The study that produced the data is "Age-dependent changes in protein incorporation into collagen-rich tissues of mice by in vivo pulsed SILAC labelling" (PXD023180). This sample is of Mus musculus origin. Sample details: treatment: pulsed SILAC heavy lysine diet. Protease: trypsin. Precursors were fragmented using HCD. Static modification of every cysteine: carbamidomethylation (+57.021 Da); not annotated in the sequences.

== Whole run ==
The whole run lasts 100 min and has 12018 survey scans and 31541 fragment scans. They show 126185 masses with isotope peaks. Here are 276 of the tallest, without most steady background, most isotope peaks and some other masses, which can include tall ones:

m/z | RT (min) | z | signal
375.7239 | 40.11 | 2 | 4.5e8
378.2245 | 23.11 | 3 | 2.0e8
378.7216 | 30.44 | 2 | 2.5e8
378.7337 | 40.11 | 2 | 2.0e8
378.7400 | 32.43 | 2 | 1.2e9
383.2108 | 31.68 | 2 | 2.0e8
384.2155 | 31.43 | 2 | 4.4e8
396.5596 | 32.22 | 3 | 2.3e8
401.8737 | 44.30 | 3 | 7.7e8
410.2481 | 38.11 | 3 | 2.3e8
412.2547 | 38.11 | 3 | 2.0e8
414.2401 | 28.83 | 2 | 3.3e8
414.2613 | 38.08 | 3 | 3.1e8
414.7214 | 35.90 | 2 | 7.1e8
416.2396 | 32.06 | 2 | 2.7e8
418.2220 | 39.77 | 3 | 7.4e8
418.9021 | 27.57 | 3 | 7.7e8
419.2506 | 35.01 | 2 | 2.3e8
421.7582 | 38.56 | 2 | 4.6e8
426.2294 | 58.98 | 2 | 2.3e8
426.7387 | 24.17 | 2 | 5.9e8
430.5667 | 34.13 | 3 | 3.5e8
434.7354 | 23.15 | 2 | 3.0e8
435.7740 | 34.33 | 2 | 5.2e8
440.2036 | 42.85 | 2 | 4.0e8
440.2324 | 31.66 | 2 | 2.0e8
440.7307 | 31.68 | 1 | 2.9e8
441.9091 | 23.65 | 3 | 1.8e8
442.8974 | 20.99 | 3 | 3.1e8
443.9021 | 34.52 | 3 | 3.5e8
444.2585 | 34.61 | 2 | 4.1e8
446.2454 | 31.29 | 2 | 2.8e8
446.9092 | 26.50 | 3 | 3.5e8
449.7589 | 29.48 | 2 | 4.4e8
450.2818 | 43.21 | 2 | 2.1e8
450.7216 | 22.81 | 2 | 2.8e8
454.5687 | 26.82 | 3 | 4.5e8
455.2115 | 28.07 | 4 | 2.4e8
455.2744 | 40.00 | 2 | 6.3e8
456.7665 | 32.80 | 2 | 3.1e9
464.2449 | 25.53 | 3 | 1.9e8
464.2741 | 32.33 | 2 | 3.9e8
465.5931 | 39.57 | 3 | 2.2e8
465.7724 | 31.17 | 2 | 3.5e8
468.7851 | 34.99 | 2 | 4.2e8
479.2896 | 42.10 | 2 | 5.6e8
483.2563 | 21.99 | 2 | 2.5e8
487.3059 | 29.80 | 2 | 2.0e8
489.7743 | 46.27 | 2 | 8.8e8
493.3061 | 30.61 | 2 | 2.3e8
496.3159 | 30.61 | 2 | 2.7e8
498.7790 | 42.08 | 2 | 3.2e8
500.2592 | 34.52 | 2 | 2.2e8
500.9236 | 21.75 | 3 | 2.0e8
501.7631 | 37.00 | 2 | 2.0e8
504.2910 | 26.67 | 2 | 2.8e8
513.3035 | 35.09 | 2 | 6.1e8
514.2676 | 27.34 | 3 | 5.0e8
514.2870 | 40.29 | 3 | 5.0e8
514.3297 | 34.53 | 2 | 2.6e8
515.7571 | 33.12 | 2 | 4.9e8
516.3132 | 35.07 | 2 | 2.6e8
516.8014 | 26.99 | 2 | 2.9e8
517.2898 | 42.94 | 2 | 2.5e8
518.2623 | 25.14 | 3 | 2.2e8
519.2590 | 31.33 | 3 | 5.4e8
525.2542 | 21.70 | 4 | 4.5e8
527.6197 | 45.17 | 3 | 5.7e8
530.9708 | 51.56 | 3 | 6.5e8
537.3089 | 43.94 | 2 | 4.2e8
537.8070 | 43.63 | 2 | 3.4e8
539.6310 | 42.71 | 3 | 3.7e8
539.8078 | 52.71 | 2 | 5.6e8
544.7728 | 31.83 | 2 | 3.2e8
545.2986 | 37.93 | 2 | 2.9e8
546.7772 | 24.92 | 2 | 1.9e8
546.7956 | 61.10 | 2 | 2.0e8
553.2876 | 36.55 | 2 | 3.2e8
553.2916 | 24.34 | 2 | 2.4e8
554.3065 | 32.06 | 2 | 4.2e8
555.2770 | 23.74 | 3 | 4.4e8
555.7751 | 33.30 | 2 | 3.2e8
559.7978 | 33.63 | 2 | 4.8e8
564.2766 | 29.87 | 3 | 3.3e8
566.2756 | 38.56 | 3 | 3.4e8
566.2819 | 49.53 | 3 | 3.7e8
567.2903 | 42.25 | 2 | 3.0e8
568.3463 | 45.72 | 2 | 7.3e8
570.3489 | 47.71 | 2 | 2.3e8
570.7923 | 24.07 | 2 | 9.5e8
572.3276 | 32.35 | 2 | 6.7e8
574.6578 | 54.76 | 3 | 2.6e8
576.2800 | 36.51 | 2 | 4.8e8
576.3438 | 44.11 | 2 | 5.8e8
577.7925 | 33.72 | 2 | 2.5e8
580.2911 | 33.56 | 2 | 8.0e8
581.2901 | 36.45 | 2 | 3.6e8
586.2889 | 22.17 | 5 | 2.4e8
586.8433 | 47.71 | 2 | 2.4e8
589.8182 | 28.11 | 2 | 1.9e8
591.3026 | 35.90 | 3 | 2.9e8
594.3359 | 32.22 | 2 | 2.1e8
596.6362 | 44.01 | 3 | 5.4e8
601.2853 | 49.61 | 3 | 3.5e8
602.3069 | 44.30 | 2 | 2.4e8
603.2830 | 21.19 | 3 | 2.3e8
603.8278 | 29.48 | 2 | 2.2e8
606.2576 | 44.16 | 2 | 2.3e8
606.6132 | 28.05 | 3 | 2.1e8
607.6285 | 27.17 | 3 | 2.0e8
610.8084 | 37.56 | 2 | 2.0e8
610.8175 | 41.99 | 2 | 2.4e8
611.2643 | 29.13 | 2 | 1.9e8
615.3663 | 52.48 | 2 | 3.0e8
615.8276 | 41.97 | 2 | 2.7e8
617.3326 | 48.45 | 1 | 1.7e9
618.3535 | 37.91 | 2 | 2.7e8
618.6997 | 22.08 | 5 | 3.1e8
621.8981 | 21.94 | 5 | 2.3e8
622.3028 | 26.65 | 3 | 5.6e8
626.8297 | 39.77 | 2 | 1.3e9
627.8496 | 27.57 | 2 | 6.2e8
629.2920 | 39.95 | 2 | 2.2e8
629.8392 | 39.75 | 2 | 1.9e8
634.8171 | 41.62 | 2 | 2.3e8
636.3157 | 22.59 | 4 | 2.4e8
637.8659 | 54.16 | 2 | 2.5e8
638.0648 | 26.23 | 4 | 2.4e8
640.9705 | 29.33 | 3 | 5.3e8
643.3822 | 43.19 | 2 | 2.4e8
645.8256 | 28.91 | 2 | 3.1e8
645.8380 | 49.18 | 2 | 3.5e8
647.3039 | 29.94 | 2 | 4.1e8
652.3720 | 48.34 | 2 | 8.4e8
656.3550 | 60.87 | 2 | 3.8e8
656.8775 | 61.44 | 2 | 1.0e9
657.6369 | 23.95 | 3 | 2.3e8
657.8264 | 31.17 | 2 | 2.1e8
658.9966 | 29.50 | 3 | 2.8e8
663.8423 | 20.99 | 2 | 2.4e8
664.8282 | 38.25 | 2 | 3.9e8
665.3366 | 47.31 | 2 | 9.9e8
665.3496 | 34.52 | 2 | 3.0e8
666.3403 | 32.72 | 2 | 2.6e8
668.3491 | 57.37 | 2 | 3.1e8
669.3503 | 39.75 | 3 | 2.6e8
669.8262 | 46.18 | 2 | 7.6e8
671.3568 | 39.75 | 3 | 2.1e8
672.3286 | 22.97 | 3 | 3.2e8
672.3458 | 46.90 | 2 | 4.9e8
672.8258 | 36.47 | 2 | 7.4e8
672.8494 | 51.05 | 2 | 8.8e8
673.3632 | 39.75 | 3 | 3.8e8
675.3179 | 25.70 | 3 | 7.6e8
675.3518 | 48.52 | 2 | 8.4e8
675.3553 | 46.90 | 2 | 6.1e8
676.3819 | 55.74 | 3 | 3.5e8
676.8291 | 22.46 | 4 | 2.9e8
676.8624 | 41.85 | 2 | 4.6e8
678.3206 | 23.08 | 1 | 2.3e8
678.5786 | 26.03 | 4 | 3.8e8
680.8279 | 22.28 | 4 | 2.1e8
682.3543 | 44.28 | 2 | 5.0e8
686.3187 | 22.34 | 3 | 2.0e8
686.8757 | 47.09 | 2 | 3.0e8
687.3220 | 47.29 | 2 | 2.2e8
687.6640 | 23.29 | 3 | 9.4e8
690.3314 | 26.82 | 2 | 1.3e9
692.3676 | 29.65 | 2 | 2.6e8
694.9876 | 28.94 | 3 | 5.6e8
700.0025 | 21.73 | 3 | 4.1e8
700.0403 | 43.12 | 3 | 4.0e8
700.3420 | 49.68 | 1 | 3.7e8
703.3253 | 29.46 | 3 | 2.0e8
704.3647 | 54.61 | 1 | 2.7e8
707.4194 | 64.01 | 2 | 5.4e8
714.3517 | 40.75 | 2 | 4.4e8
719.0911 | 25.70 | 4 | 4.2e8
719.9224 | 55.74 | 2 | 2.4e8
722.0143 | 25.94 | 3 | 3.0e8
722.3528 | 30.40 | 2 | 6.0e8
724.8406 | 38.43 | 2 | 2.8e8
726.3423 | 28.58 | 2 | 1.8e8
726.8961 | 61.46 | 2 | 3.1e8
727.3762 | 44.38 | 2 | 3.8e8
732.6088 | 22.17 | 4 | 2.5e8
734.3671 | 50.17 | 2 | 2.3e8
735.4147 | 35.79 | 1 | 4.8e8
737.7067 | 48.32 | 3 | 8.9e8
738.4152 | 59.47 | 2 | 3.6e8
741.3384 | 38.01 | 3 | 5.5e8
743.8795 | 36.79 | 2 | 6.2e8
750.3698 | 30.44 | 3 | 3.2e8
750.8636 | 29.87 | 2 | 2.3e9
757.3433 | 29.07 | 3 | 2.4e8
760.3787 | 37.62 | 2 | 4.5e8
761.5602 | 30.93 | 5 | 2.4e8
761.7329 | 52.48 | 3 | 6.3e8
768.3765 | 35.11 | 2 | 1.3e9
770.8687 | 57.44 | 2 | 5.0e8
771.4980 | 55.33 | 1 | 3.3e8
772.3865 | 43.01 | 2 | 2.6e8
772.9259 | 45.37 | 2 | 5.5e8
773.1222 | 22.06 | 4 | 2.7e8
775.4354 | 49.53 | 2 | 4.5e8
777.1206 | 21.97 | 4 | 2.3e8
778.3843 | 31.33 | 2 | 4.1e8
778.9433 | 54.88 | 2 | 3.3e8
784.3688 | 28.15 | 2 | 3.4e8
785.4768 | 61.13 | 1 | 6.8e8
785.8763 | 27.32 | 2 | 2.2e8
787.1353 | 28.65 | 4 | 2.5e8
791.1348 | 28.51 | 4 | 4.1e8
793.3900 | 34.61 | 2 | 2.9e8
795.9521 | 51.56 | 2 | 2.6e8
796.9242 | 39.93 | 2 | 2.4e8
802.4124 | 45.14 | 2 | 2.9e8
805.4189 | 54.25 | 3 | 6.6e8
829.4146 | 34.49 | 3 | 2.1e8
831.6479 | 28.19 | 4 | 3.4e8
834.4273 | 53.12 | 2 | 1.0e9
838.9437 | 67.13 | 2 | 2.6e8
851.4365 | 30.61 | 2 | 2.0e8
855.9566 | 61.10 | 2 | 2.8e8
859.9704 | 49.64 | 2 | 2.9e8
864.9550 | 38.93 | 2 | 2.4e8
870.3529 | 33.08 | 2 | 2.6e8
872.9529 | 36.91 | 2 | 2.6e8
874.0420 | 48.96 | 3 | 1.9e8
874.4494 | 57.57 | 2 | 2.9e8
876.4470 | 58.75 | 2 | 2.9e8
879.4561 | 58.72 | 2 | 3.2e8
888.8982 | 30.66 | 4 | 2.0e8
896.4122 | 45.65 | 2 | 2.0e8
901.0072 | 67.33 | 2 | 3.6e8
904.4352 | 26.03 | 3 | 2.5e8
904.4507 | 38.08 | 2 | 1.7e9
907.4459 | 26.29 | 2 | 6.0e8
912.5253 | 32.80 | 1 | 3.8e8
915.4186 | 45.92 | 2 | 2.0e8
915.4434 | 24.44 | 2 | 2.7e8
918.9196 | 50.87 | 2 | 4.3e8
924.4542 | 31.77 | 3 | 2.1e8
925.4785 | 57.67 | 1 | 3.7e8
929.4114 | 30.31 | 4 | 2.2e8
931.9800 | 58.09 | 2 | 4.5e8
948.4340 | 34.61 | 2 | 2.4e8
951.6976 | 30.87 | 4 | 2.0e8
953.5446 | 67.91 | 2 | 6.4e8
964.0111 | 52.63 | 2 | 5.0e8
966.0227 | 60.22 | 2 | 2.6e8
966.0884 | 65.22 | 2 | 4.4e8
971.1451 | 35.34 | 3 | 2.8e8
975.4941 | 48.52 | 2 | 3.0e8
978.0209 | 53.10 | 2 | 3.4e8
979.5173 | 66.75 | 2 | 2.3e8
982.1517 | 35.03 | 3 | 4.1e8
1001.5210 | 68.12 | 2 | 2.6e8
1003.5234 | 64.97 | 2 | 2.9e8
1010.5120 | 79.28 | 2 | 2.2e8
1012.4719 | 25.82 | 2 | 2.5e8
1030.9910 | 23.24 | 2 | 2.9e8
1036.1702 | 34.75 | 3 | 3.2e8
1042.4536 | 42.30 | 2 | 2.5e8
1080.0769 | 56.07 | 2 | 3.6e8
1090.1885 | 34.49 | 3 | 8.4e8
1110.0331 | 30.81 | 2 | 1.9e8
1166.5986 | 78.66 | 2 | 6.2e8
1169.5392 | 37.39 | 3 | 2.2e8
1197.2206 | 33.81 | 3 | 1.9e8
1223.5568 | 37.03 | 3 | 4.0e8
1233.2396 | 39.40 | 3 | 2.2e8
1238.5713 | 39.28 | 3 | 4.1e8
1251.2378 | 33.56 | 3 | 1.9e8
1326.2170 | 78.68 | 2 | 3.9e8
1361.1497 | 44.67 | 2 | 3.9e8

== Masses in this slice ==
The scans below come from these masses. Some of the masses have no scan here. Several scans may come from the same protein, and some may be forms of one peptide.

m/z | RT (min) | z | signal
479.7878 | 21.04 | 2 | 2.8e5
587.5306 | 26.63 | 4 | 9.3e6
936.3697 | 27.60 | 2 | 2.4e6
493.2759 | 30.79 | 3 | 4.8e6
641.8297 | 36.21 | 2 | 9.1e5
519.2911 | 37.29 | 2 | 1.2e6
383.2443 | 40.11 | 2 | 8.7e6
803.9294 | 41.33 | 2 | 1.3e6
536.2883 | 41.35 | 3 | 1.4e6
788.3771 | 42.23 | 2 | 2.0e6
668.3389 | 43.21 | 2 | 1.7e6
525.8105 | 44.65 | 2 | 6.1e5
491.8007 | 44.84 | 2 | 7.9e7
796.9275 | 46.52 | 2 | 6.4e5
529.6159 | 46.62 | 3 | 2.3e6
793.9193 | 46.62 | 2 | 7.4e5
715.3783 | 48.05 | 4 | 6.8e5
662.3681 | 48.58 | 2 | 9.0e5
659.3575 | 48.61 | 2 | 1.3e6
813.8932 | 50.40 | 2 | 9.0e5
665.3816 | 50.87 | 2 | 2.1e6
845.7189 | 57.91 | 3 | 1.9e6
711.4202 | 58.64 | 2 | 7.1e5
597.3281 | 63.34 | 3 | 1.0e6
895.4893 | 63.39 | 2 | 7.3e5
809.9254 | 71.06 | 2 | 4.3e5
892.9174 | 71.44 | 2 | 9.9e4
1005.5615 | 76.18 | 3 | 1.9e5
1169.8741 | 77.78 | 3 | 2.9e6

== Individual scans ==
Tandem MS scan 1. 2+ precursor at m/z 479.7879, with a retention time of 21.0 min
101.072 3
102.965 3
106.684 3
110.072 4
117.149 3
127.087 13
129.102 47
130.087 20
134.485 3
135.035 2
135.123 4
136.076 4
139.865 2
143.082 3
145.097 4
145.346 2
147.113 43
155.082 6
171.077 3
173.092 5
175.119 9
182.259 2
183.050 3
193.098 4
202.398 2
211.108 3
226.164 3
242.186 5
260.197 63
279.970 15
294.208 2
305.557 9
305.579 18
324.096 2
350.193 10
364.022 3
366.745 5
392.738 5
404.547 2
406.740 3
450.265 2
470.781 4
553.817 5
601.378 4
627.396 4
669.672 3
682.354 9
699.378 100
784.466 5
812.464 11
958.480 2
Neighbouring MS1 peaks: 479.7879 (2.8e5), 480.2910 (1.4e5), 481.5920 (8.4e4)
Peptide candidates:
#1 DSGRIVAIK | 60%
Assignments:
- b7+, 699.38
- y2+, 260.20
- y1-H2O+, 129.10
- y1+, 147.11
- y1-NH3+, 130.09
- b8+, 812.46
- b7++, 350.19
- b7-NH3+, 682.35
- y2-H2O+, 242.19
- a8+, 784.47
- p-H2O++, 470.78
- b8++, 406.74

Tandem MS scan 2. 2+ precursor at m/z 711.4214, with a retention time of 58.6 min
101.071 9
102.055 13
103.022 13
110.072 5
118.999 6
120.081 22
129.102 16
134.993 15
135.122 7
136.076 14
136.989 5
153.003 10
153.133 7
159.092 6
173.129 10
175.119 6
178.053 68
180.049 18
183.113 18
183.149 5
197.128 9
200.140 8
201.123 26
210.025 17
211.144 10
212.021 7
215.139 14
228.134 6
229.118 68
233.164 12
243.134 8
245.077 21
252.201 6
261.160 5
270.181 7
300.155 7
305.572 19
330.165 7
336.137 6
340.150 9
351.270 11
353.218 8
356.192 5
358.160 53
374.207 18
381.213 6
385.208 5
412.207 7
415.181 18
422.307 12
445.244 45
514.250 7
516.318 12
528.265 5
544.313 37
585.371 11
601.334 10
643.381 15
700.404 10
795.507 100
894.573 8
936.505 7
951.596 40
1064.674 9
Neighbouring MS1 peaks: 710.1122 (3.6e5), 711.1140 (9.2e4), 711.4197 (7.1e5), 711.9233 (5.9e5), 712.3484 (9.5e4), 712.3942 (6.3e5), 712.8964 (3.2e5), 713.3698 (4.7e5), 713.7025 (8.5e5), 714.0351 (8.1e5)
Peptide candidates:
#1 LDELGVPLYAVVK(+6) | 99%
Assignments:
- y7+, 795.51
- b2+, 229.12
- b3+, 358.16
- internal PLYA, 445.24
- y9+, 951.60
- internal PLYAV, 544.31
- a2+, 201.12
- internal DELG, 415.18
- internal PLY, 374.21
- internal PLYAVV, 643.38
- imm(Y), 136.08
- imm(E), 102.06
- y4+, 422.31
- y5+, 585.37
- y3+, 351.27
- b3-H2O+, 340.15
- y10+, 1064.67
- y8+, 894.57
- y1+, 153.13
- y1-H2O+, 135.12
- internal LGV, 270.18
- a3+, 330.17
- internal ELG, 300.16
- y2+, 252.20
- b5+, 528.27

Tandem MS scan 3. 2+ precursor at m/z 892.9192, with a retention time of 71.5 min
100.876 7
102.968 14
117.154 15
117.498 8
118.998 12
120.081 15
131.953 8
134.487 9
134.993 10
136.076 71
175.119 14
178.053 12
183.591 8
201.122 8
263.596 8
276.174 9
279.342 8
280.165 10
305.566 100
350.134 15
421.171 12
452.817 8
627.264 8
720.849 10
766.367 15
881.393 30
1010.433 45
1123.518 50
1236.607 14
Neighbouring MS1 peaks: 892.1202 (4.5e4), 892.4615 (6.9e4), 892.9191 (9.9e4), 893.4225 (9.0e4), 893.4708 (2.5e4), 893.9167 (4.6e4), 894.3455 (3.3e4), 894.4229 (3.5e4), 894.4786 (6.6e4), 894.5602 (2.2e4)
Peptide candidates:
#1 ADYAQLLEDMQNAFR | 99%
Assignments:
- imm(Y), 136.08
- y9+, 1123.52
- y8+, 1010.43
- y7+, 881.39
- y6+, 766.37
- b3+, 350.13
- imm(F), 120.08
- y10+, 1236.61
- y1+, 175.12
- b4+, 421.17

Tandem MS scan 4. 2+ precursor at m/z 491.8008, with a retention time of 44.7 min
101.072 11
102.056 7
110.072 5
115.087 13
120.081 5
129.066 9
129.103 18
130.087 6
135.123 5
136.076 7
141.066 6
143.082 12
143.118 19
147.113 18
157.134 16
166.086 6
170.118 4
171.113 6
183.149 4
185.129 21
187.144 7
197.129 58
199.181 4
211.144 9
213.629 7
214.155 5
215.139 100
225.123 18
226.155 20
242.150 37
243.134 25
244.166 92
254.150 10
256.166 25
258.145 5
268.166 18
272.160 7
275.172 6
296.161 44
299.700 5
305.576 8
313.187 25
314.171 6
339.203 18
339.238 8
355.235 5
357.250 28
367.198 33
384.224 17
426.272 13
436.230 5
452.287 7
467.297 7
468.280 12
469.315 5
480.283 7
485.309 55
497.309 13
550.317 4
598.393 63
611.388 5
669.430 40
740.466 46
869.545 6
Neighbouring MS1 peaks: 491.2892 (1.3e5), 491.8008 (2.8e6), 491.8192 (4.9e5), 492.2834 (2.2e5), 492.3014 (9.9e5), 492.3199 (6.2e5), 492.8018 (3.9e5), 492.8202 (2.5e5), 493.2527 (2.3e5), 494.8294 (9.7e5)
Peptide candidates:
#1 QLAAAR(+6)GQR(+6) | 25%
#2 LLLAPGSSPK | 15%
Assignments under the best match:
- b3-NH3+, 296.16
- b2+, 242.15
- b4-NH3+, 367.20
- y4-NH3++, 256.17
- b3+, 313.19
- b2-NH3+, 225.12
- b4+, 384.22
- a1+, 101.07
- a2+, 214.16

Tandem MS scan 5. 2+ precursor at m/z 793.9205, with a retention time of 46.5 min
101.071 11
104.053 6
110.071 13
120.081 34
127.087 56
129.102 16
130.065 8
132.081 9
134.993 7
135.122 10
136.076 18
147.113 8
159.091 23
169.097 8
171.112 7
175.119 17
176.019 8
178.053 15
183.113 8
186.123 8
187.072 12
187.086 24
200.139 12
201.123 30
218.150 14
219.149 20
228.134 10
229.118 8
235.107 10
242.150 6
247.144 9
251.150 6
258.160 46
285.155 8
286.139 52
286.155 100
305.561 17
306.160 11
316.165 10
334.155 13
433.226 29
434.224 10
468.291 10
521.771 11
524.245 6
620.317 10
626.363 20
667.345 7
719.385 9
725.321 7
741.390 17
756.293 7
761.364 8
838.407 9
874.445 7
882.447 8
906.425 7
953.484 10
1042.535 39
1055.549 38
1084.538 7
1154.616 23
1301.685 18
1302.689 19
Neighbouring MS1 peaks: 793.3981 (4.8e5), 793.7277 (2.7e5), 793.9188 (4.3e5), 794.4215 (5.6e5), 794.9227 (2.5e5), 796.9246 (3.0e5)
Peptide candidates:
#1 VWFVSNIDGTHIAK | 99%
Assignments:
- b2+, 286.16
- internal IDG, 286.14
- a2+, 258.16
- y10+, 1055.55
- imm(F), 120.08
- y2-NH3+, 201.12
- b3+, 433.23
- y11+, 1154.62
- imm(W), 159.09
- internal FV-CO, 219.15
- y6+, 626.36
- y12+ isotope, 1302.69
- y12+, 1301.69
- y7+, 741.39
- y1-H2O+, 129.10
- y2+, 218.15
- imm(H), 110.07
- internal WF, 334.16
- y2-H2O+, 200.14
- internal WF-CO, 306.16
- internal NI, 228.13
- y4+, 468.29
- b3+ isotope, 434.22
- internal FV, 247.14
- y1+, 147.11
- internal ID, 229.12
- internal HI, 251.15

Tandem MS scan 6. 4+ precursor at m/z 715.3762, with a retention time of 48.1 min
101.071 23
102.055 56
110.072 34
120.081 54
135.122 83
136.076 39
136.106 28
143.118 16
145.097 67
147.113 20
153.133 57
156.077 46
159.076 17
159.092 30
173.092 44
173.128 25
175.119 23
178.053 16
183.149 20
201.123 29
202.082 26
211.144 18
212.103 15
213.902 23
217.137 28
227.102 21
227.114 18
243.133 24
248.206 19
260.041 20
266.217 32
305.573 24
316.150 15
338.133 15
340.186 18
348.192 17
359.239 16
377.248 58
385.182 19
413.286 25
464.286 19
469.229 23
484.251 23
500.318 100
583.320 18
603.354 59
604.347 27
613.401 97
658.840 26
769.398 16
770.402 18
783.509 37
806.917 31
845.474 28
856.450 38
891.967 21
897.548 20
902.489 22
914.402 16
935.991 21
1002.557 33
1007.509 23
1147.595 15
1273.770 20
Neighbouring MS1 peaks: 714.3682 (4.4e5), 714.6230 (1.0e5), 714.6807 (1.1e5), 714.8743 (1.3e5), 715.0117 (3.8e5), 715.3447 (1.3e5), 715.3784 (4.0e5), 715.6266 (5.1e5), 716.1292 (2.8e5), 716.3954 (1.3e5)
Peptide candidates:
#1 K(+6)IEPELEGSSAVTSHDSSTNGLISFIK(+6) | 99%
Assignments:
- y4+, 500.32
- y5+, 613.40
- y1-H2O+, 135.12
- b3+, 377.25
- y1+, 153.13
- imm(E), 102.06
- imm(F), 120.08
- y16++, 856.45
- y7+, 783.51
- imm(H), 110.07
- y2+, 266.22
- y15++, 806.92
- internal VT, 201.12
- y1-NH3+, 136.11
- b7+, 845.47
- y3+, 413.29
- internal VT-CO, 173.13
- internal IE, 243.13
- y20++, 1007.51
- internal IEPE, 469.23
- b8+, 902.49
- internal EP, 227.10
- y17++, 891.97
- y8+, 897.55
- b2+, 248.21
- internal IEP, 340.19
- internal ISF, 348.19
- internal SA, 159.08
- b3-H2O+, 359.24
- b11+, 1147.60

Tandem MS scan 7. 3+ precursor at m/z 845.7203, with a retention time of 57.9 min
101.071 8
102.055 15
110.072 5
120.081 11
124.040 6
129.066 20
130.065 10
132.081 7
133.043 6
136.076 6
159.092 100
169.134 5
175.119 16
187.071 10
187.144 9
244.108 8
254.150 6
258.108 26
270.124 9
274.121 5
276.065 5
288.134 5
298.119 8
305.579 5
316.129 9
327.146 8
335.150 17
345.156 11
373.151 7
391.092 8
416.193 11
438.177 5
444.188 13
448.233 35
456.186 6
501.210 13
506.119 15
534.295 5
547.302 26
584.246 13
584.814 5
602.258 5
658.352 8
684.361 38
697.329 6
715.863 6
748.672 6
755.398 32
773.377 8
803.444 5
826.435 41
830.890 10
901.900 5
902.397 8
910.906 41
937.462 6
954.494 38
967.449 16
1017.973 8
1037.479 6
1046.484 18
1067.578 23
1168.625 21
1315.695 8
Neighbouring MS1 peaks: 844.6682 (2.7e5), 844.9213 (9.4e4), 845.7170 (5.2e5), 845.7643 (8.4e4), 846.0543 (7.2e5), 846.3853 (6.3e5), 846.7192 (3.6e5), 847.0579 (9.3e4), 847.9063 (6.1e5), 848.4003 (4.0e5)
Peptide candidates:
#1 AGEWGTICDDDFTLQAAHVLCR | 99%
Assignments:
- imm(W), 159.09
- y15++, 910.91
- y7+, 826.44
- y8+, 954.49
- y5+, 684.36
- y3+, 448.23
- y6+, 755.40
- y4+, 547.30
- b3+, 258.11
- y9+, 1067.58
- y10+, 1168.63
- b2+, 129.07
- y18++, 1046.48
- y2+, 335.15
- y16++, 967.45
- y1+, 175.12
- internal CDDD, 506.12
- imm(E), 102.06
- b5+, 501.21
- b4+, 444.19
- b6-H2O+, 584.25
- imm(F), 120.08
- a4+, 416.19
- internal WGT, 345.16
- y14++, 830.89
- internal GE, 187.07
- internal EW, 316.13
- y11+, 1315.70
- a2+, 101.07
- internal WGT-H2O, 327.15
- y11++, 658.35
- y15-NH3++, 902.40
- internal CDD, 391.09
- y17++, 1017.97
- y13++, 773.38
- internal EW-H2O, 298.12
- internal WG, 244.11
- internal GEW, 373.15
- y12++, 715.86
- imm(C(cam)), 133.04
- b7-H2O+, 697.33
- y8-NH3+, 937.46
- y18-H2O++, 1037.48
- imm(H), 110.07
- internal EW-CO, 288.13
- internal CD, 276.07
- b6+, 602.26
- y10++, 584.81
- y15-H2O++, 901.90
- internal IC, 274.12
- y9++, 534.30

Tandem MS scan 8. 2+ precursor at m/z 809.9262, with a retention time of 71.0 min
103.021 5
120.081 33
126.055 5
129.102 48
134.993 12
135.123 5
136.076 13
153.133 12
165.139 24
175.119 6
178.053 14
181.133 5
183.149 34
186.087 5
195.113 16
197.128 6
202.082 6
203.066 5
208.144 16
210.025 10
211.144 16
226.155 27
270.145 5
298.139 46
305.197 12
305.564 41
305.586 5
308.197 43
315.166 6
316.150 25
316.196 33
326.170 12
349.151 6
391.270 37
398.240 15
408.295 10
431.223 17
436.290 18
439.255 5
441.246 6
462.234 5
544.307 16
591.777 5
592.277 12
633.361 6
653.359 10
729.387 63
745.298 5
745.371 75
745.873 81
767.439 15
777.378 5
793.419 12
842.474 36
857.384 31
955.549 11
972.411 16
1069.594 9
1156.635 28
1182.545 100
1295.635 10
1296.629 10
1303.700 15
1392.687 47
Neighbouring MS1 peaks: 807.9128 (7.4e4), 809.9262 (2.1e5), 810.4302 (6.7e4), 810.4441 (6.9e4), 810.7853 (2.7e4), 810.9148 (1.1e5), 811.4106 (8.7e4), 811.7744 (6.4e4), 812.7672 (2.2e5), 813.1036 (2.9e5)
Peptide candidates:
#1 DSIFSNLIGQLDYK(+6) | 99%
Assignments:
- y6+, 729.39
- b3-H2O+, 298.14
- y7+, 842.47
- imm(F), 120.08
- y2+, 316.20
- y10+, 1156.64
- b3+, 316.15
- y3+, 431.22
- y4+, 544.31
- internal NLIG, 398.24
- imm(Y), 136.08
- y1+, 153.13
- y8+, 955.55
- y9+, 1069.59
- internal SNL, 315.17
- internal FSN, 349.15
- b2+, 203.07
- y1-H2O+, 135.12
- b7+, 777.38
- internal IFSN, 462.23

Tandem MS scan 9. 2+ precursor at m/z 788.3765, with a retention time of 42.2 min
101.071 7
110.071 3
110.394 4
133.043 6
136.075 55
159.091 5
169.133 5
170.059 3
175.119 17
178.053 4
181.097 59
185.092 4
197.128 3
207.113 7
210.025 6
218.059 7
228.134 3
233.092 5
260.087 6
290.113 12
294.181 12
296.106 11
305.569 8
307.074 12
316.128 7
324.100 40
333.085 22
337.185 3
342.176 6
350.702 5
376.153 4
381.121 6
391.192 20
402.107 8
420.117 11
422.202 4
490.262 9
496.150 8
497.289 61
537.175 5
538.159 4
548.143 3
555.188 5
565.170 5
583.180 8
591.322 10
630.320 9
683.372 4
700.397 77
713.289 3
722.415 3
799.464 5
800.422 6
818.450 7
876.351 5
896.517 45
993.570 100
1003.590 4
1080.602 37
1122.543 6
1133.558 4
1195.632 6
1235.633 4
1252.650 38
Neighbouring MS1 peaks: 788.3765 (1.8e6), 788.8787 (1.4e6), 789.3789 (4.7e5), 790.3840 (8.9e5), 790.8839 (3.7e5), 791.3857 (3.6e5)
Peptide candidates:
#1 YCGDSPPVPIVSER | 99%
Assignments:
- y9+, 993.57
- y6+, 700.40
- y9++, 497.29
- imm(Y), 136.08
- y8+, 896.52
- b2+, 324.10
- y12+, 1252.65
- y10+, 1080.60
- internal CGD, 333.09
- y3+, 391.19
- y1+, 175.12
- internal PPV, 294.18
- a2+, 296.11
- internal CGDS, 420.12
- y4+, 490.26
- b5+, 583.18
- b4+, 496.15
- internal CG, 218.06
- y11+, 1195.63
- imm(C(cam)), 133.04
- internal GDS, 260.09
- b3+, 381.12
- internal PV-CO, 169.13
- a5+, 555.19
- y7+, 799.46
- b5-H2O+, 565.17
- b8+, 876.35
- y6-NH3+, 683.37
- y12-NH3+, 1235.63
- internal SP, 185.09
- internal PV, 197.13

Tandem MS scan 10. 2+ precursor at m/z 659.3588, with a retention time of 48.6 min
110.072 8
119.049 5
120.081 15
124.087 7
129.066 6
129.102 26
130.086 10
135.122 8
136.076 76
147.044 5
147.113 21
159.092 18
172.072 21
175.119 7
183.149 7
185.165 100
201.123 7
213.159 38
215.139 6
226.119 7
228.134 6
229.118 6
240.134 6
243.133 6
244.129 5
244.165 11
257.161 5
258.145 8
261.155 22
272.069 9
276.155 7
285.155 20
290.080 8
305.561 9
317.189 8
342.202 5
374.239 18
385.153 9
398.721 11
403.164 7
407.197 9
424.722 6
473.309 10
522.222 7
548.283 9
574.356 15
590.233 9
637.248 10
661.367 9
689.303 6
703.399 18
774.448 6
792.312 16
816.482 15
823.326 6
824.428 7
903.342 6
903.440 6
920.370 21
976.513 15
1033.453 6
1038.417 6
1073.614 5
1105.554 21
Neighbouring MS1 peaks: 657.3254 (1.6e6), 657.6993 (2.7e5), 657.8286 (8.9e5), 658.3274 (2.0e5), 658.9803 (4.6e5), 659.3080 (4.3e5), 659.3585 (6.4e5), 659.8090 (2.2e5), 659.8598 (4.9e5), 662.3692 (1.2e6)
Peptide candidates:
#1 LVECLETVLNK | 99%
Assignments:
- a2+, 185.17
- b2+, 213.16
- y1-H2O+, 129.10
- y2+, 261.16
- y9+, 1105.55
- y1+, 147.11
- y3+, 374.24
- y6+, 703.40
- y5+, 574.36
- y7+, 816.48
- y8+, 976.51
- y1-NH3+, 130.09
- y4+, 473.31
- internal ECL-H2O, 385.15
- internal ECL, 403.16
- y2-NH3+, 244.13
- b3+, 342.20

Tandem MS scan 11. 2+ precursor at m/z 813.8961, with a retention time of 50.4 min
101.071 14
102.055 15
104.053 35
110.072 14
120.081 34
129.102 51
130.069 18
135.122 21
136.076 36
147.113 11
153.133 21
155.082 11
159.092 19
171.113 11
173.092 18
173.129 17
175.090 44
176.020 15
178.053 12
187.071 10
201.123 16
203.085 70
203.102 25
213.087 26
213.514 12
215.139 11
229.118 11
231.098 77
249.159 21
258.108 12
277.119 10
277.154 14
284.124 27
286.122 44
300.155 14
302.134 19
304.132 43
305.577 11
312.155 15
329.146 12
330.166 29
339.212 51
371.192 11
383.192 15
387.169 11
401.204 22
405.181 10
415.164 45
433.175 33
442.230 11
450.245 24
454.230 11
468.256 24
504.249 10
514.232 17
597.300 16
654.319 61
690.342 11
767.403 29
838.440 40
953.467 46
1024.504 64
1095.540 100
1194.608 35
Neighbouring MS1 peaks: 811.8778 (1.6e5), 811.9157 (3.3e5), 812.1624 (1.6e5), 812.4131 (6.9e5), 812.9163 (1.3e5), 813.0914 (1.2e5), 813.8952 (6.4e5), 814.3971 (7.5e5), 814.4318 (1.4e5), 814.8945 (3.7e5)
Peptide candidates:
#1 MATEVAADALGEEWK(+6) | 99%
Assignments:
- y10+, 1095.54
- internal TE, 231.10
- b2+, 203.09
- y9+, 1024.50
- y5+, 654.32
- y2+, 339.21
- y8+, 953.47
- b4-H2O+, 415.16
- a2+, 175.09
- b3-H2O+, 286.12
- b3+, 304.13
- y7+, 838.44
- y11+, 1194.61
- imm(M), 104.05
- b4+, 433.18
- y6+, 767.40
- internal TEV, 330.17
- internal ATE-H2O, 284.12
- internal TE-H2O, 213.09
- internal TE-CO, 203.10
- y3+, 468.26
- y3-H2O+, 450.25
- internal ATEV, 401.20
- y1-H2O+, 135.12
- y1+, 153.13
- internal ATE, 302.13
- imm(W), 159.09
- internal AT, 173.09
- b5-H2O+, 514.23
- internal EV-CO, 201.12
- y4+, 597.30
- imm(E), 102.06
- internal TEV-H2O, 312.16
- internal EVA, 300.16
- internal AAD, 258.11
- internal AADA, 329.15
- internal EVAA, 371.19
- internal AT-H2O, 155.08
- internal VA, 171.11
- internal EV, 229.12
- a4+, 405.18
- internal AD, 187.07

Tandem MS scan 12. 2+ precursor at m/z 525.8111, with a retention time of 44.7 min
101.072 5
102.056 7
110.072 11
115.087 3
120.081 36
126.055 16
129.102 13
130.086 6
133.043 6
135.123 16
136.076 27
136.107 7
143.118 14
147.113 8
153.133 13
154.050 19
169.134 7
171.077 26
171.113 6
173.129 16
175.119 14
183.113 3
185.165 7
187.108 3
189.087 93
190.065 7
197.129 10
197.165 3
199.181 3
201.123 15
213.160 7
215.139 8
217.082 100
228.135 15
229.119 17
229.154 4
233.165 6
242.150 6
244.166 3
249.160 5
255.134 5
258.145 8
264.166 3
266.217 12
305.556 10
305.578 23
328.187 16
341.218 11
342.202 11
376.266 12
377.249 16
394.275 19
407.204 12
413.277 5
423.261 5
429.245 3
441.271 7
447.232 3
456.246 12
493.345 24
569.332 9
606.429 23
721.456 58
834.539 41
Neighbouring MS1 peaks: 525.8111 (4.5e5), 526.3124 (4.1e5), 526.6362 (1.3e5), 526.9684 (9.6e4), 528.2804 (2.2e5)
Peptide candidates:
#1 SEIDLVQIK(+6) | 99%
Assignments:
- b2+, 217.08
- a2+, 189.09
- y6+, 721.46
- y7+, 834.54
- y4+, 493.35
- y5+, 606.43
- y3+, 394.28
- internal ID, 229.12
- y3-NH3+, 377.25
- y1-H2O+, 135.12
- internal DLV, 328.19
- internal VQ, 228.14
- internal ID-CO, 201.12
- y1+, 153.13
- internal DLVQ, 456.25
- y3-H2O+, 376.27
- y2+, 266.22
- internal IDL, 342.20
- internal LVQ, 341.22
- imm(E), 102.06
- internal IDLV, 441.27
- internal LV-CO, 185.17
- y1-NH3+, 136.11
- internal LV, 213.16
- internal QI, 242.15
- imm(Q), 101.07

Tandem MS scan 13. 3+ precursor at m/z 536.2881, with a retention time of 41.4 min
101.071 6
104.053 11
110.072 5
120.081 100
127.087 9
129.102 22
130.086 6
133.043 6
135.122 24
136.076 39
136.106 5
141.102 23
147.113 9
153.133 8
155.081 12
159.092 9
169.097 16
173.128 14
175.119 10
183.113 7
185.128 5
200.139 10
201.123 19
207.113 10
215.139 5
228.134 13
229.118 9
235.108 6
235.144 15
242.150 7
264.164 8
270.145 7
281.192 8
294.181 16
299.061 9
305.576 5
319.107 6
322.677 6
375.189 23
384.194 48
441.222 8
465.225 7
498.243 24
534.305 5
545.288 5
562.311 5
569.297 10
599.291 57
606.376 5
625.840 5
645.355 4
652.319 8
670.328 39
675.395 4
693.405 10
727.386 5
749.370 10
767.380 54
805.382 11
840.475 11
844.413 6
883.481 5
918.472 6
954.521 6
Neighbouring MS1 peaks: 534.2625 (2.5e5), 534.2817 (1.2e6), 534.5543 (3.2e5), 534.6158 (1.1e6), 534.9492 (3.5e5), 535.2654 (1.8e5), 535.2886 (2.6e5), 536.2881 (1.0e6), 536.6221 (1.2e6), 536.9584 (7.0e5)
Peptide candidates:
#1 MK(+6)LNISFPATGCQK(+6) | 99%
Assignments:
- imm(F), 120.08
- y5+, 599.29
- y7+, 767.38
- y7++, 384.19
- y6+, 670.33
- y4+, 498.24
- y1-H2O+, 135.12
- y7-H2O++, 375.19
- internal PA-CO, 141.10
- internal IS, 201.12
- internal PA, 169.10
- internal IS-CO, 173.13
- internal LN, 228.13
- imm(M), 104.05
- b7+, 840.48
- y7-H2O+, 749.37
- internal SF-CO, 207.11
- b6+, 693.41
- internal LN-CO, 200.14
- y3+, 441.22
- y6-H2O+, 652.32
- y2-NH3+, 264.16
- y1+, 153.13
- y2+, 281.19
- internal IS-H2O, 183.11
- internal PAT, 270.15
- imm(C(cam)), 133.04
- imm(Q), 101.07
- internal TGC, 319.11
- internal SF, 235.11
- b5+, 606.38
- y1-NH3+, 136.11
- b6-H2O+, 675.40

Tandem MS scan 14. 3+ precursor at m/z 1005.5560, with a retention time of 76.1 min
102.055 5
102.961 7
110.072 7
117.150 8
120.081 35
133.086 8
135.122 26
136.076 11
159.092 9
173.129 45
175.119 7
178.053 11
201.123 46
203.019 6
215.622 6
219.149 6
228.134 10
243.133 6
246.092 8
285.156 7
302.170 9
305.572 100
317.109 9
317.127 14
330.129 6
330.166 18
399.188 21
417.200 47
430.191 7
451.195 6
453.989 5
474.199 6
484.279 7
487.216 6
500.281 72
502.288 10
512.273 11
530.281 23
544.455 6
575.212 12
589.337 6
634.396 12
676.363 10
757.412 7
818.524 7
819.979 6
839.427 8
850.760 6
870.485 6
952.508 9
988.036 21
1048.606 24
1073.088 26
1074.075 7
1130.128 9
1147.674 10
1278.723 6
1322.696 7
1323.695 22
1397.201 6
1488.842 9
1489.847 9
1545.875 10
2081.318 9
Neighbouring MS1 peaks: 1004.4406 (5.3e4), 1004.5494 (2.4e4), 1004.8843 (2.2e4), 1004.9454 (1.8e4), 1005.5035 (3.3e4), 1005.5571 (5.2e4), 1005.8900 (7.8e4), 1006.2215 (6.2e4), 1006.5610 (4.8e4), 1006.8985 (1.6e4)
Peptide candidates:
#1 SITDIINIGIGGSDLGPLMVTEALK(+6)PYSK(+6) | 99%
Assignments:
- y4+, 500.28
- b4+, 417.20
- b2+, 201.12
- a2+, 173.13
- y21++, 1073.09
- y1-H2O+, 135.12
- y9+, 1048.61
- b5+, 530.28
- y19++, 988.04
- b4-H2O+, 399.19
- internal ITD, 330.17
- y5+, 634.40
- imm(Y), 136.08
- b5-H2O+, 512.27
- y10+, 1147.67
- internal IN, 228.13
- a5+, 502.29
- y14+, 1545.88
- y13+ isotope, 1489.85
- b3+, 302.17
- internal GGSD, 317.11
- y13+, 1488.84
- b7+, 757.41
- internal NIG, 285.16
- y7+, 818.52
- y11+, 1278.72
- b8+, 870.49
- imm(E), 102.06

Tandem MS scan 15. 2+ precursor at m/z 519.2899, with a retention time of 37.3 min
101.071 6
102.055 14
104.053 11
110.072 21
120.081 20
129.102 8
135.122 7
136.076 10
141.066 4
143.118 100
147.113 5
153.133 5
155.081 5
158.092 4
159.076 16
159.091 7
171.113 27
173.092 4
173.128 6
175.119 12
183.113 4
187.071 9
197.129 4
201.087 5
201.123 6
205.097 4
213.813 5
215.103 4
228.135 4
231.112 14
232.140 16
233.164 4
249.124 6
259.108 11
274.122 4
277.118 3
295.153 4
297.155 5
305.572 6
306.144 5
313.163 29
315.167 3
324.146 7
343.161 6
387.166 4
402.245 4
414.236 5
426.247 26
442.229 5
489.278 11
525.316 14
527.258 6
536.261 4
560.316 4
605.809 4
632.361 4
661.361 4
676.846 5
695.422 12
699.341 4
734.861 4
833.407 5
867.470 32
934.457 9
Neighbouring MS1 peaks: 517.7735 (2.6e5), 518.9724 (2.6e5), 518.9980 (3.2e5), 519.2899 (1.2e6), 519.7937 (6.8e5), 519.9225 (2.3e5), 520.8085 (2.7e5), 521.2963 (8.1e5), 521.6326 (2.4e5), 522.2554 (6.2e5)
Peptide candidates:
#1 AVGDGIVLCK(+6) | 99%
Assignments:
- a2+, 143.12
- y8+, 867.47
- y2+, 313.16
- b2+, 171.11
- y3+, 426.25
- y4+, 525.32
- y6+, 695.42
- y1-H2O+, 135.12
- b4+, 343.16
- y1+, 153.13
- b3+, 228.14
- internal LC, 274.12
- y2-H2O+, 295.15
- a4+, 315.17

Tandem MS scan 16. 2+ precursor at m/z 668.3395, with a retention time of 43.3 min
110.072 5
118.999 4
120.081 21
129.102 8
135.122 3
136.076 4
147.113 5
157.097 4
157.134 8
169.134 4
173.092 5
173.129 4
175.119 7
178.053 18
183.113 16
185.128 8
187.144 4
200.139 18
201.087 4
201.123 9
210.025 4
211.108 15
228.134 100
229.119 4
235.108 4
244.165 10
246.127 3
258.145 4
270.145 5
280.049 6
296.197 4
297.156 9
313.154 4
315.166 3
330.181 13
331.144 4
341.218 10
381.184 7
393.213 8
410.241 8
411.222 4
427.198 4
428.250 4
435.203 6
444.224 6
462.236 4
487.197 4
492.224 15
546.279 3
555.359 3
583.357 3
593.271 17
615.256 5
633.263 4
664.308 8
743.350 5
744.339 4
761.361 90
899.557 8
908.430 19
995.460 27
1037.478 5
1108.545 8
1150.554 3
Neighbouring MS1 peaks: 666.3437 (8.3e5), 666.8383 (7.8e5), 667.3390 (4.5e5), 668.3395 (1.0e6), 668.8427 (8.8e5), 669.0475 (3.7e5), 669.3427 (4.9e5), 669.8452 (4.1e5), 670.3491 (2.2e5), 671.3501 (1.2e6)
Peptide candidates:
#1 LNISFPATGCQK | 99%
Assignments:
- b2+, 228.13
- y7+, 761.36
- y9+, 995.46
- imm(F), 120.08
- y8+, 908.43
- a2+, 200.14
- y5+, 593.27
- internal IS-H2O, 183.11
- y4+, 492.22
- b2-NH3+, 211.11
- b3+, 341.22
- internal IS, 201.12
- internal NIS-H2O, 297.16
- y10+, 1108.55
- b4-H2O+, 410.24
- y1-H2O+, 129.10
- y6+, 664.31
- y7++, 381.18
- y3+, 435.20
- y7-H2O+, 743.35
- y1+, 147.11
- internal AT, 173.09
- internal PAT, 270.15
- internal PATGCQ, 615.26
- b4-NH3+, 411.22
- internal IS-CO, 173.13
- internal SF, 235.11
- y7-NH3+, 744.34
- internal PATGC, 487.20
- b4+, 428.25
- y2-NH3+, 258.15
- internal NISF, 462.24
- internal NIS, 315.17

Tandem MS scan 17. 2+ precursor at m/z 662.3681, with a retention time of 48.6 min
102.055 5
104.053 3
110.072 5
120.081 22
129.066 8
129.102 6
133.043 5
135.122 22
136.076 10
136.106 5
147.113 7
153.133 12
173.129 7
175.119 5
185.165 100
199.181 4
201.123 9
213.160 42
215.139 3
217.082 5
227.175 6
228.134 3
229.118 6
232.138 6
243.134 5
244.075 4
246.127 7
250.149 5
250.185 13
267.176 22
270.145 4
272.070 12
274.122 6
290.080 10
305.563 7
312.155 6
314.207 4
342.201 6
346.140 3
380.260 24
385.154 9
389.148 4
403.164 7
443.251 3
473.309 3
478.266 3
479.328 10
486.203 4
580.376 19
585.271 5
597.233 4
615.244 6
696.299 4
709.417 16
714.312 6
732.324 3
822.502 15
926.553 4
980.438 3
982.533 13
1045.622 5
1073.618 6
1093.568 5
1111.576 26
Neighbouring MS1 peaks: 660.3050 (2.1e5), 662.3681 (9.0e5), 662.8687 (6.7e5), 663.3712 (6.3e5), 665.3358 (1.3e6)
Compared with scan 10, this peptide measures about 6.02 Da heavier. Recurring here: that scan's b2+ and b3+. Moved by the same mass: that scan's y1+ to 153.13, y2+ to 267.18, y3+ to 380.26, y4+ to 479.33, y5+ to 580.38.
Peptide candidates:
#1 LVECLETVLNK(+6) | 99%
Assignments:
- a2+, 185.17
- b2+, 213.16
- y9+, 1111.58
- y3+, 380.26
- y1-H2O+, 135.12
- y2+, 267.18
- y5+, 580.38
- y6+, 709.42
- y7+, 822.50
- y8+, 982.53
- internal EC-H2O, 272.07
- y1+, 153.13
- y4+, 479.33
- internal EC, 290.08
- internal TV, 201.12
- internal ECL-H2O, 385.15
- internal ECL, 403.16
- internal TV-CO, 173.13
- internal CL-CO, 246.13
- internal CL, 274.12
- b3+, 342.20
- internal VE, 229.12
- imm(E), 102.06
- y2-NH3+, 250.15
- internal LE, 243.13
- y9-H2O+, 1093.57
- y1-NH3+, 136.11
- imm(C(cam)), 133.04
- a3+, 314.21
- internal VEC, 389.15
- internal LN, 228.13
- internal LETV, 443.25
- internal LE-CO, 215.14

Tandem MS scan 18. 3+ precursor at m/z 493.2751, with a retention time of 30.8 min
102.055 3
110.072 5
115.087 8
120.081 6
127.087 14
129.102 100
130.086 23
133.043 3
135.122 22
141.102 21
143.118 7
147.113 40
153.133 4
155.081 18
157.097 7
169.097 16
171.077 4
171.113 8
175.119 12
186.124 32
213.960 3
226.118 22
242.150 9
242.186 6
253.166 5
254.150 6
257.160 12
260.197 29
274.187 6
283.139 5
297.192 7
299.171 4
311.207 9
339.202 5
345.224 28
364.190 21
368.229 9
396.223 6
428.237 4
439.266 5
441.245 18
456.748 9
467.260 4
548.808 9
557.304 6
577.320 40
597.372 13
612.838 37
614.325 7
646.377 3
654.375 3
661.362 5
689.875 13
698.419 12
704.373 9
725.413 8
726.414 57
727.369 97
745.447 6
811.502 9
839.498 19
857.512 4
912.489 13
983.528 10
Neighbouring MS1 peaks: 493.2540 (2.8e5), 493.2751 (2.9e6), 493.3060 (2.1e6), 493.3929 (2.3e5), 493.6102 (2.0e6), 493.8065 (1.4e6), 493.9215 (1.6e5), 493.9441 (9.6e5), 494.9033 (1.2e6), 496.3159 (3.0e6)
Peptide candidates:
#1 QIEILELEDLEK(+6) | 25%
#2 VGRPRSMLRSYR | 25%
Assignments under the best match:
- b6+, 726.41
- y1-H2O+, 135.12
- b7+, 839.50
- y7++, 441.25
- b5+, 597.37
- a6+, 698.42
- b2+, 242.15
- a7+, 811.50
- b4-NH3+, 467.26
- y1+, 153.13
- imm(E), 102.06

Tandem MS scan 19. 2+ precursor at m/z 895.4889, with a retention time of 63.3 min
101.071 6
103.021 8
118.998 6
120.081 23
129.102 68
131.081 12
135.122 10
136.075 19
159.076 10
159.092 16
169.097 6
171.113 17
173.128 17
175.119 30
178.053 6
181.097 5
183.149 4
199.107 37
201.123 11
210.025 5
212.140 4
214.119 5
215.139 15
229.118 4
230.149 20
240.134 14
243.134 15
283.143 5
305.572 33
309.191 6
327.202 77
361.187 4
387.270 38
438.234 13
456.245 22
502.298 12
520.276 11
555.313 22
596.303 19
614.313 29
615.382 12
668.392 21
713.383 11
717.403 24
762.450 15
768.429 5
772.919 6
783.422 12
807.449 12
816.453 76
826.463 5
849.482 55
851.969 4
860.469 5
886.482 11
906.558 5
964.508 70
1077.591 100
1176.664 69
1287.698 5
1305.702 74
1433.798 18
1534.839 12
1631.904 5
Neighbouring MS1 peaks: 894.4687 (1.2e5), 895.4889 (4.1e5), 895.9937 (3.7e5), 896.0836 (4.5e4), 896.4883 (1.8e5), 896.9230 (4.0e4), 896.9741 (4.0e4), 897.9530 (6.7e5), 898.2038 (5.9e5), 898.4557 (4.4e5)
Peptide candidates:
#1 SAPTKEVLDSFLDLVR | 99%
Assignments:
- y9+, 1077.59
- internal PTK, 327.20
- y14++, 816.45
- y11+, 1305.70
- y8+, 964.51
- y10+, 1176.66
- y7+, 849.48
- y3+, 387.27
- internal PT, 199.11
- y1+, 175.12
- b6+, 614.31
- y12++, 717.40
- imm(F), 120.08
- internal PTKEV, 555.31
- internal PTKE, 456.25
- internal PTKEVL, 668.39
- internal TK, 230.15
- b6-H2O+, 596.30
- y12+, 1433.80
- internal PT-CO, 171.11
- y6+, 762.45
- y5+, 615.38
- y4+, 502.30
- y13+, 1534.84
- a2+, 131.08
- y14-H2O++, 807.45
- b7+, 713.38
- p-H2O++, 886.48
- internal EV-CO, 201.12
- b2+, 159.08
- internal AP, 169.10
- internal PTK-H2O, 309.19
- internal PT-H2O, 181.10
- b8+, 826.46
- y11-H2O+, 1287.70
- y14+, 1631.90
- internal TK-H2O, 212.14
- internal EV, 229.12
- y15++, 851.97

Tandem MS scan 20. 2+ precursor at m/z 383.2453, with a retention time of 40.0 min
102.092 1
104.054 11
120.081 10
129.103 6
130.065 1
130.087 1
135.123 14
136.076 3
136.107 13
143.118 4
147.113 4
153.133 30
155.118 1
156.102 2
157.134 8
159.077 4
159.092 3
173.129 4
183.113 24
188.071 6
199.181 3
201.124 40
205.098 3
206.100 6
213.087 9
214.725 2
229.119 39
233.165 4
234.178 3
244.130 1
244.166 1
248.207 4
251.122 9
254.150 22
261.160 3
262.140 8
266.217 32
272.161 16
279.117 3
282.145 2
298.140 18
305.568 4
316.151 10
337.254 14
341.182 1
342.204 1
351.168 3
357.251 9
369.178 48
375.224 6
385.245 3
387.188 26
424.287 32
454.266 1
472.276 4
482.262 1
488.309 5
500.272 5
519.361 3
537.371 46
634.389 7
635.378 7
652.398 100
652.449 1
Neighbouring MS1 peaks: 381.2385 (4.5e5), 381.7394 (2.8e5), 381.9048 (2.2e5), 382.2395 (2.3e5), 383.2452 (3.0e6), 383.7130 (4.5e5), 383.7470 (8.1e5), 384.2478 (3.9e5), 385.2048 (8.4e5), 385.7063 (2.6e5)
Peptide candidates:
#1 IDLSAIK(+6) | 99%
Assignments:
- y6+, 652.40
- y5+, 537.37
- a2+, 201.12
- b2+, 229.12
- y4+, 424.29
- y2+, 266.22
- y1+, 153.13
- internal DLSA, 387.19
- internal LSA-H2O, 254.15
- internal DLS-H2O, 298.14
- internal LSA, 272.16
- y3+, 337.25
- y1-H2O+, 135.12
- y1-NH3+, 136.11
- internal DLS, 316.15
- y6-H2O+, 634.39
- y6-NH3+, 635.38
- b5+, 500.27
- a5+, 472.28
- internal SA, 159.08
- y2-H2O+, 248.21
- internal LSAI, 385.25
- y5-H2O+, 519.36
- b3+, 342.20
- b5-H2O+, 482.26

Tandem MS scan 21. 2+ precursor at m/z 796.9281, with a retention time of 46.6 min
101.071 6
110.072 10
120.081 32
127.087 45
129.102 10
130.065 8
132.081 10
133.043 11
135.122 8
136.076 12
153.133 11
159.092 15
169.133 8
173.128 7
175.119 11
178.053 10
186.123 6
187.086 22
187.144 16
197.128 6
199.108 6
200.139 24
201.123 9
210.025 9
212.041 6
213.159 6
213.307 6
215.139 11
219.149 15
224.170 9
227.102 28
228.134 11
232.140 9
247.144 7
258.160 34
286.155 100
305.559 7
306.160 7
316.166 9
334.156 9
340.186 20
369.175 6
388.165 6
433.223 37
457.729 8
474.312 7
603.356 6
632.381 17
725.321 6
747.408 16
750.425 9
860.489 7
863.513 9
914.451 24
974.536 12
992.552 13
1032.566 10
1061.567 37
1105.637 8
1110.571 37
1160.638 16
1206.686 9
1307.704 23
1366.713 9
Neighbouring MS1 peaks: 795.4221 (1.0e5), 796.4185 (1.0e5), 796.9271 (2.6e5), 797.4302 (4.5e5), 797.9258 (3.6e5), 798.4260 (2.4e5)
Against scan 5, the neutral mass is about 6.02 Da heavier. The peaks in common include scan 5's b2+ and b3+. Shifted by that mass: that scan's y1+ to 153.13, y2+ to 224.17, y4+ to 474.31, y6+ to 632.38, y7+ to 747.41.
Peptide candidates:
#1 VWFVSNIDGTHIAK(+6) | 99%
Assignments:
- b2+, 286.16
- b3+, 433.22
- y10+, 1061.57
- a2+, 258.16
- imm(F), 120.08
- internal NI-CO, 200.14
- y12+, 1307.70
- y6+, 632.38
- y7+, 747.41
- y11+, 1160.64
- internal FV-CO, 219.15
- imm(W), 159.09
- y9+, 974.54
- internal NI, 228.13
- y1+, 153.13
- imm(H), 110.07
- y2+, 224.17
- internal WF, 334.16
- y1-H2O+, 135.12
- internal FV, 247.14
- internal WF-CO, 306.16
- y4+, 474.31
- y8+, 860.49

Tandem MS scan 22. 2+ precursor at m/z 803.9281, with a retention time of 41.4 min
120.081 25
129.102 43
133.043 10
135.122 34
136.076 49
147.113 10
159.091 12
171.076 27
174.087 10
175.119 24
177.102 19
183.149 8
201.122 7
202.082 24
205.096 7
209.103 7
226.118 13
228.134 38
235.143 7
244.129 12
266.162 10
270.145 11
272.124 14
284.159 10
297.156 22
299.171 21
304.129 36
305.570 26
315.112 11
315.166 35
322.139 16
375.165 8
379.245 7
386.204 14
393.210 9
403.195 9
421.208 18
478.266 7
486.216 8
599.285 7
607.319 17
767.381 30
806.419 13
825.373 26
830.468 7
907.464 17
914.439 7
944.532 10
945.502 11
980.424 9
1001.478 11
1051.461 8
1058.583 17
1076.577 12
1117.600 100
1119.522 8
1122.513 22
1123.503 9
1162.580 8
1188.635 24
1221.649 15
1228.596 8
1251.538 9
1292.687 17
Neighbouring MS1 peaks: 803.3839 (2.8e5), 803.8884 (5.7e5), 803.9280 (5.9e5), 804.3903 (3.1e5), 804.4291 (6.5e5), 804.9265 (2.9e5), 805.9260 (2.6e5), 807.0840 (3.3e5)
Peptide candidates:
#1 NSIAYLDEAAGNLKK | 90%
Assignments:
- imm(Y), 136.08
- y1-H2O+, 129.10
- b3+, 315.17
- b2+, 202.08
- b3-H2O+, 297.16
- y12+, 1292.69
- y10+, 1058.58
- y11+, 1221.65
- internal EAA, 272.12
- b4+, 386.20
- y9+, 945.50
- y1+, 147.11
- a2+, 174.09
- y8+, 830.47

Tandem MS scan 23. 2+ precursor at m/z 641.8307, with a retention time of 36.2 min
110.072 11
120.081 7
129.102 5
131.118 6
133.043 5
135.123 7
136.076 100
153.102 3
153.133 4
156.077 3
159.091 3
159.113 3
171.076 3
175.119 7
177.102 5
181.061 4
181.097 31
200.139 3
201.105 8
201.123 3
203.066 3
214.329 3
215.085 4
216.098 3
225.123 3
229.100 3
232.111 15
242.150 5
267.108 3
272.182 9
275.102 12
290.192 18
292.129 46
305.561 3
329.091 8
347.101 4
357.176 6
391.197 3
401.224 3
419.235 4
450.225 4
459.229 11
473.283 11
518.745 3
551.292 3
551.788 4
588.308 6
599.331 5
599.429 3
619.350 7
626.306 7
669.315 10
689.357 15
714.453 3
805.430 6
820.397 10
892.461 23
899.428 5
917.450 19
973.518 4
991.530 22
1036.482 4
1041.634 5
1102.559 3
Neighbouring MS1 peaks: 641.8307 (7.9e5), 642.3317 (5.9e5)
Peptide candidates:
#1 YQVSWSLEHK(+6) | 99%
Assignments:
- imm(Y), 136.08
- b2+, 292.13
- y7+, 892.46
- y8+, 991.53
- y2+, 290.19
- b2-NH3+, 275.10
- imm(H), 110.07
- y2-H2O+, 272.18
- y1-H2O+, 135.12
- y5+, 619.35
- y6+, 805.43
- y1+, 153.13
- y9-NH3++, 551.79
- y3+, 419.24
- y8-H2O+, 973.52
- y9-H2O++, 551.29
- imm(W), 159.09
- y9-NH3+, 1102.56
- y3-H2O+, 401.22
- internal EH, 267.11
- internal SL, 201.12
- b3+, 391.20

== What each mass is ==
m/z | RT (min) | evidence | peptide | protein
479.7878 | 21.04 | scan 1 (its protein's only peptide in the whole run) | DSGRIVAIK (uncertain) | Cdkl2, if the peptide is right (rests on one peptide)
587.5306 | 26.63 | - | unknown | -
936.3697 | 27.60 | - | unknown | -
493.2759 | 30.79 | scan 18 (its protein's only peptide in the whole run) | QIEILELEDLEK(+6) (only a guess) | Nup160, if the peptide is right (rests on one peptide)
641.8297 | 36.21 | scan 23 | YQVSWSLEHK(+6) | Ssr4
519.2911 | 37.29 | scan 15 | AVGDGIVLCK(+6) | Pls3 (or a close relative)
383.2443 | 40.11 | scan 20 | IDLSAIK(+6) | Myl1 (or a close relative)
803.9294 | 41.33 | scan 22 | NSIAYLDEAAGNLKK | Col2a1
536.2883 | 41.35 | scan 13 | MK(+6)LNISFPATGCQK(+6) | Rps6
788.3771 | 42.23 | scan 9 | YCGDSPPVPIVSER | Pcolce2
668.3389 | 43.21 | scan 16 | LNISFPATGCQK | Rps6
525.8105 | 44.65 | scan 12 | SEIDLVQIK(+6) | Anxa7
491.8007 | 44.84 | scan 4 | QLAAAR(+6)GQR(+6) (only a guess) | Sptan1, if the peptide is right
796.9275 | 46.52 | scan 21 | VWFVSNIDGTHIAK(+6) | Gpi
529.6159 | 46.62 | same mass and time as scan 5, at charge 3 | VWFVSNIDGTHIAK | Gpi
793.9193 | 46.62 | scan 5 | VWFVSNIDGTHIAK | Gpi
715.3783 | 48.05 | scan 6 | K(+6)IEPELEGSSAVTSHDSSTNGLISFIK(+6) | Gpi
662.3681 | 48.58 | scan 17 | LVECLETVLNK(+6) | Ap2a1
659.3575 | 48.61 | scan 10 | LVECLETVLNK | Ap2a1
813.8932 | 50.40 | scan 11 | MATEVAADALGEEWK(+6) | Rps6
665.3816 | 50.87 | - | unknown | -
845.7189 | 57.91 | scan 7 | AGEWGTICDDDFTLQAAHVLCR | Loxl3
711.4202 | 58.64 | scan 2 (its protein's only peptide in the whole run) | LDELGVPLYAVVK(+6) | Prxl2a (rests on one peptide)
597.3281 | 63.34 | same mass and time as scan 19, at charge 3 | SAPTKEVLDSFLDLVR | Slc1a5
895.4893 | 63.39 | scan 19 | SAPTKEVLDSFLDLVR | Slc1a5
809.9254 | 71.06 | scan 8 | DSIFSNLIGQLDYK(+6) | Hadha
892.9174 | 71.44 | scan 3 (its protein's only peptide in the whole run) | ADYAQLLEDMQNAFR | Atp6v1a (rests on one peptide)
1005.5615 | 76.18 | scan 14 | SITDIINIGIGGSDLGPLMVTEALK(+6)PYSK(+6) | Gpi
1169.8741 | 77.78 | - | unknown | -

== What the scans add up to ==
- Scans 5, 6, 14 and 21: 3 peptides of Glucose-6-phosphate isomerase (Gpi, P06745). These scans cover residues 148-176, 181-194 and 524-550 of its 558 residues.
- Scans 11, 13 and 16: 3 peptides of Small ribosomal subunit protein eS6 (Rps6, P62754). These scans cover residues 1-14 and 32-46 of its 249 residues.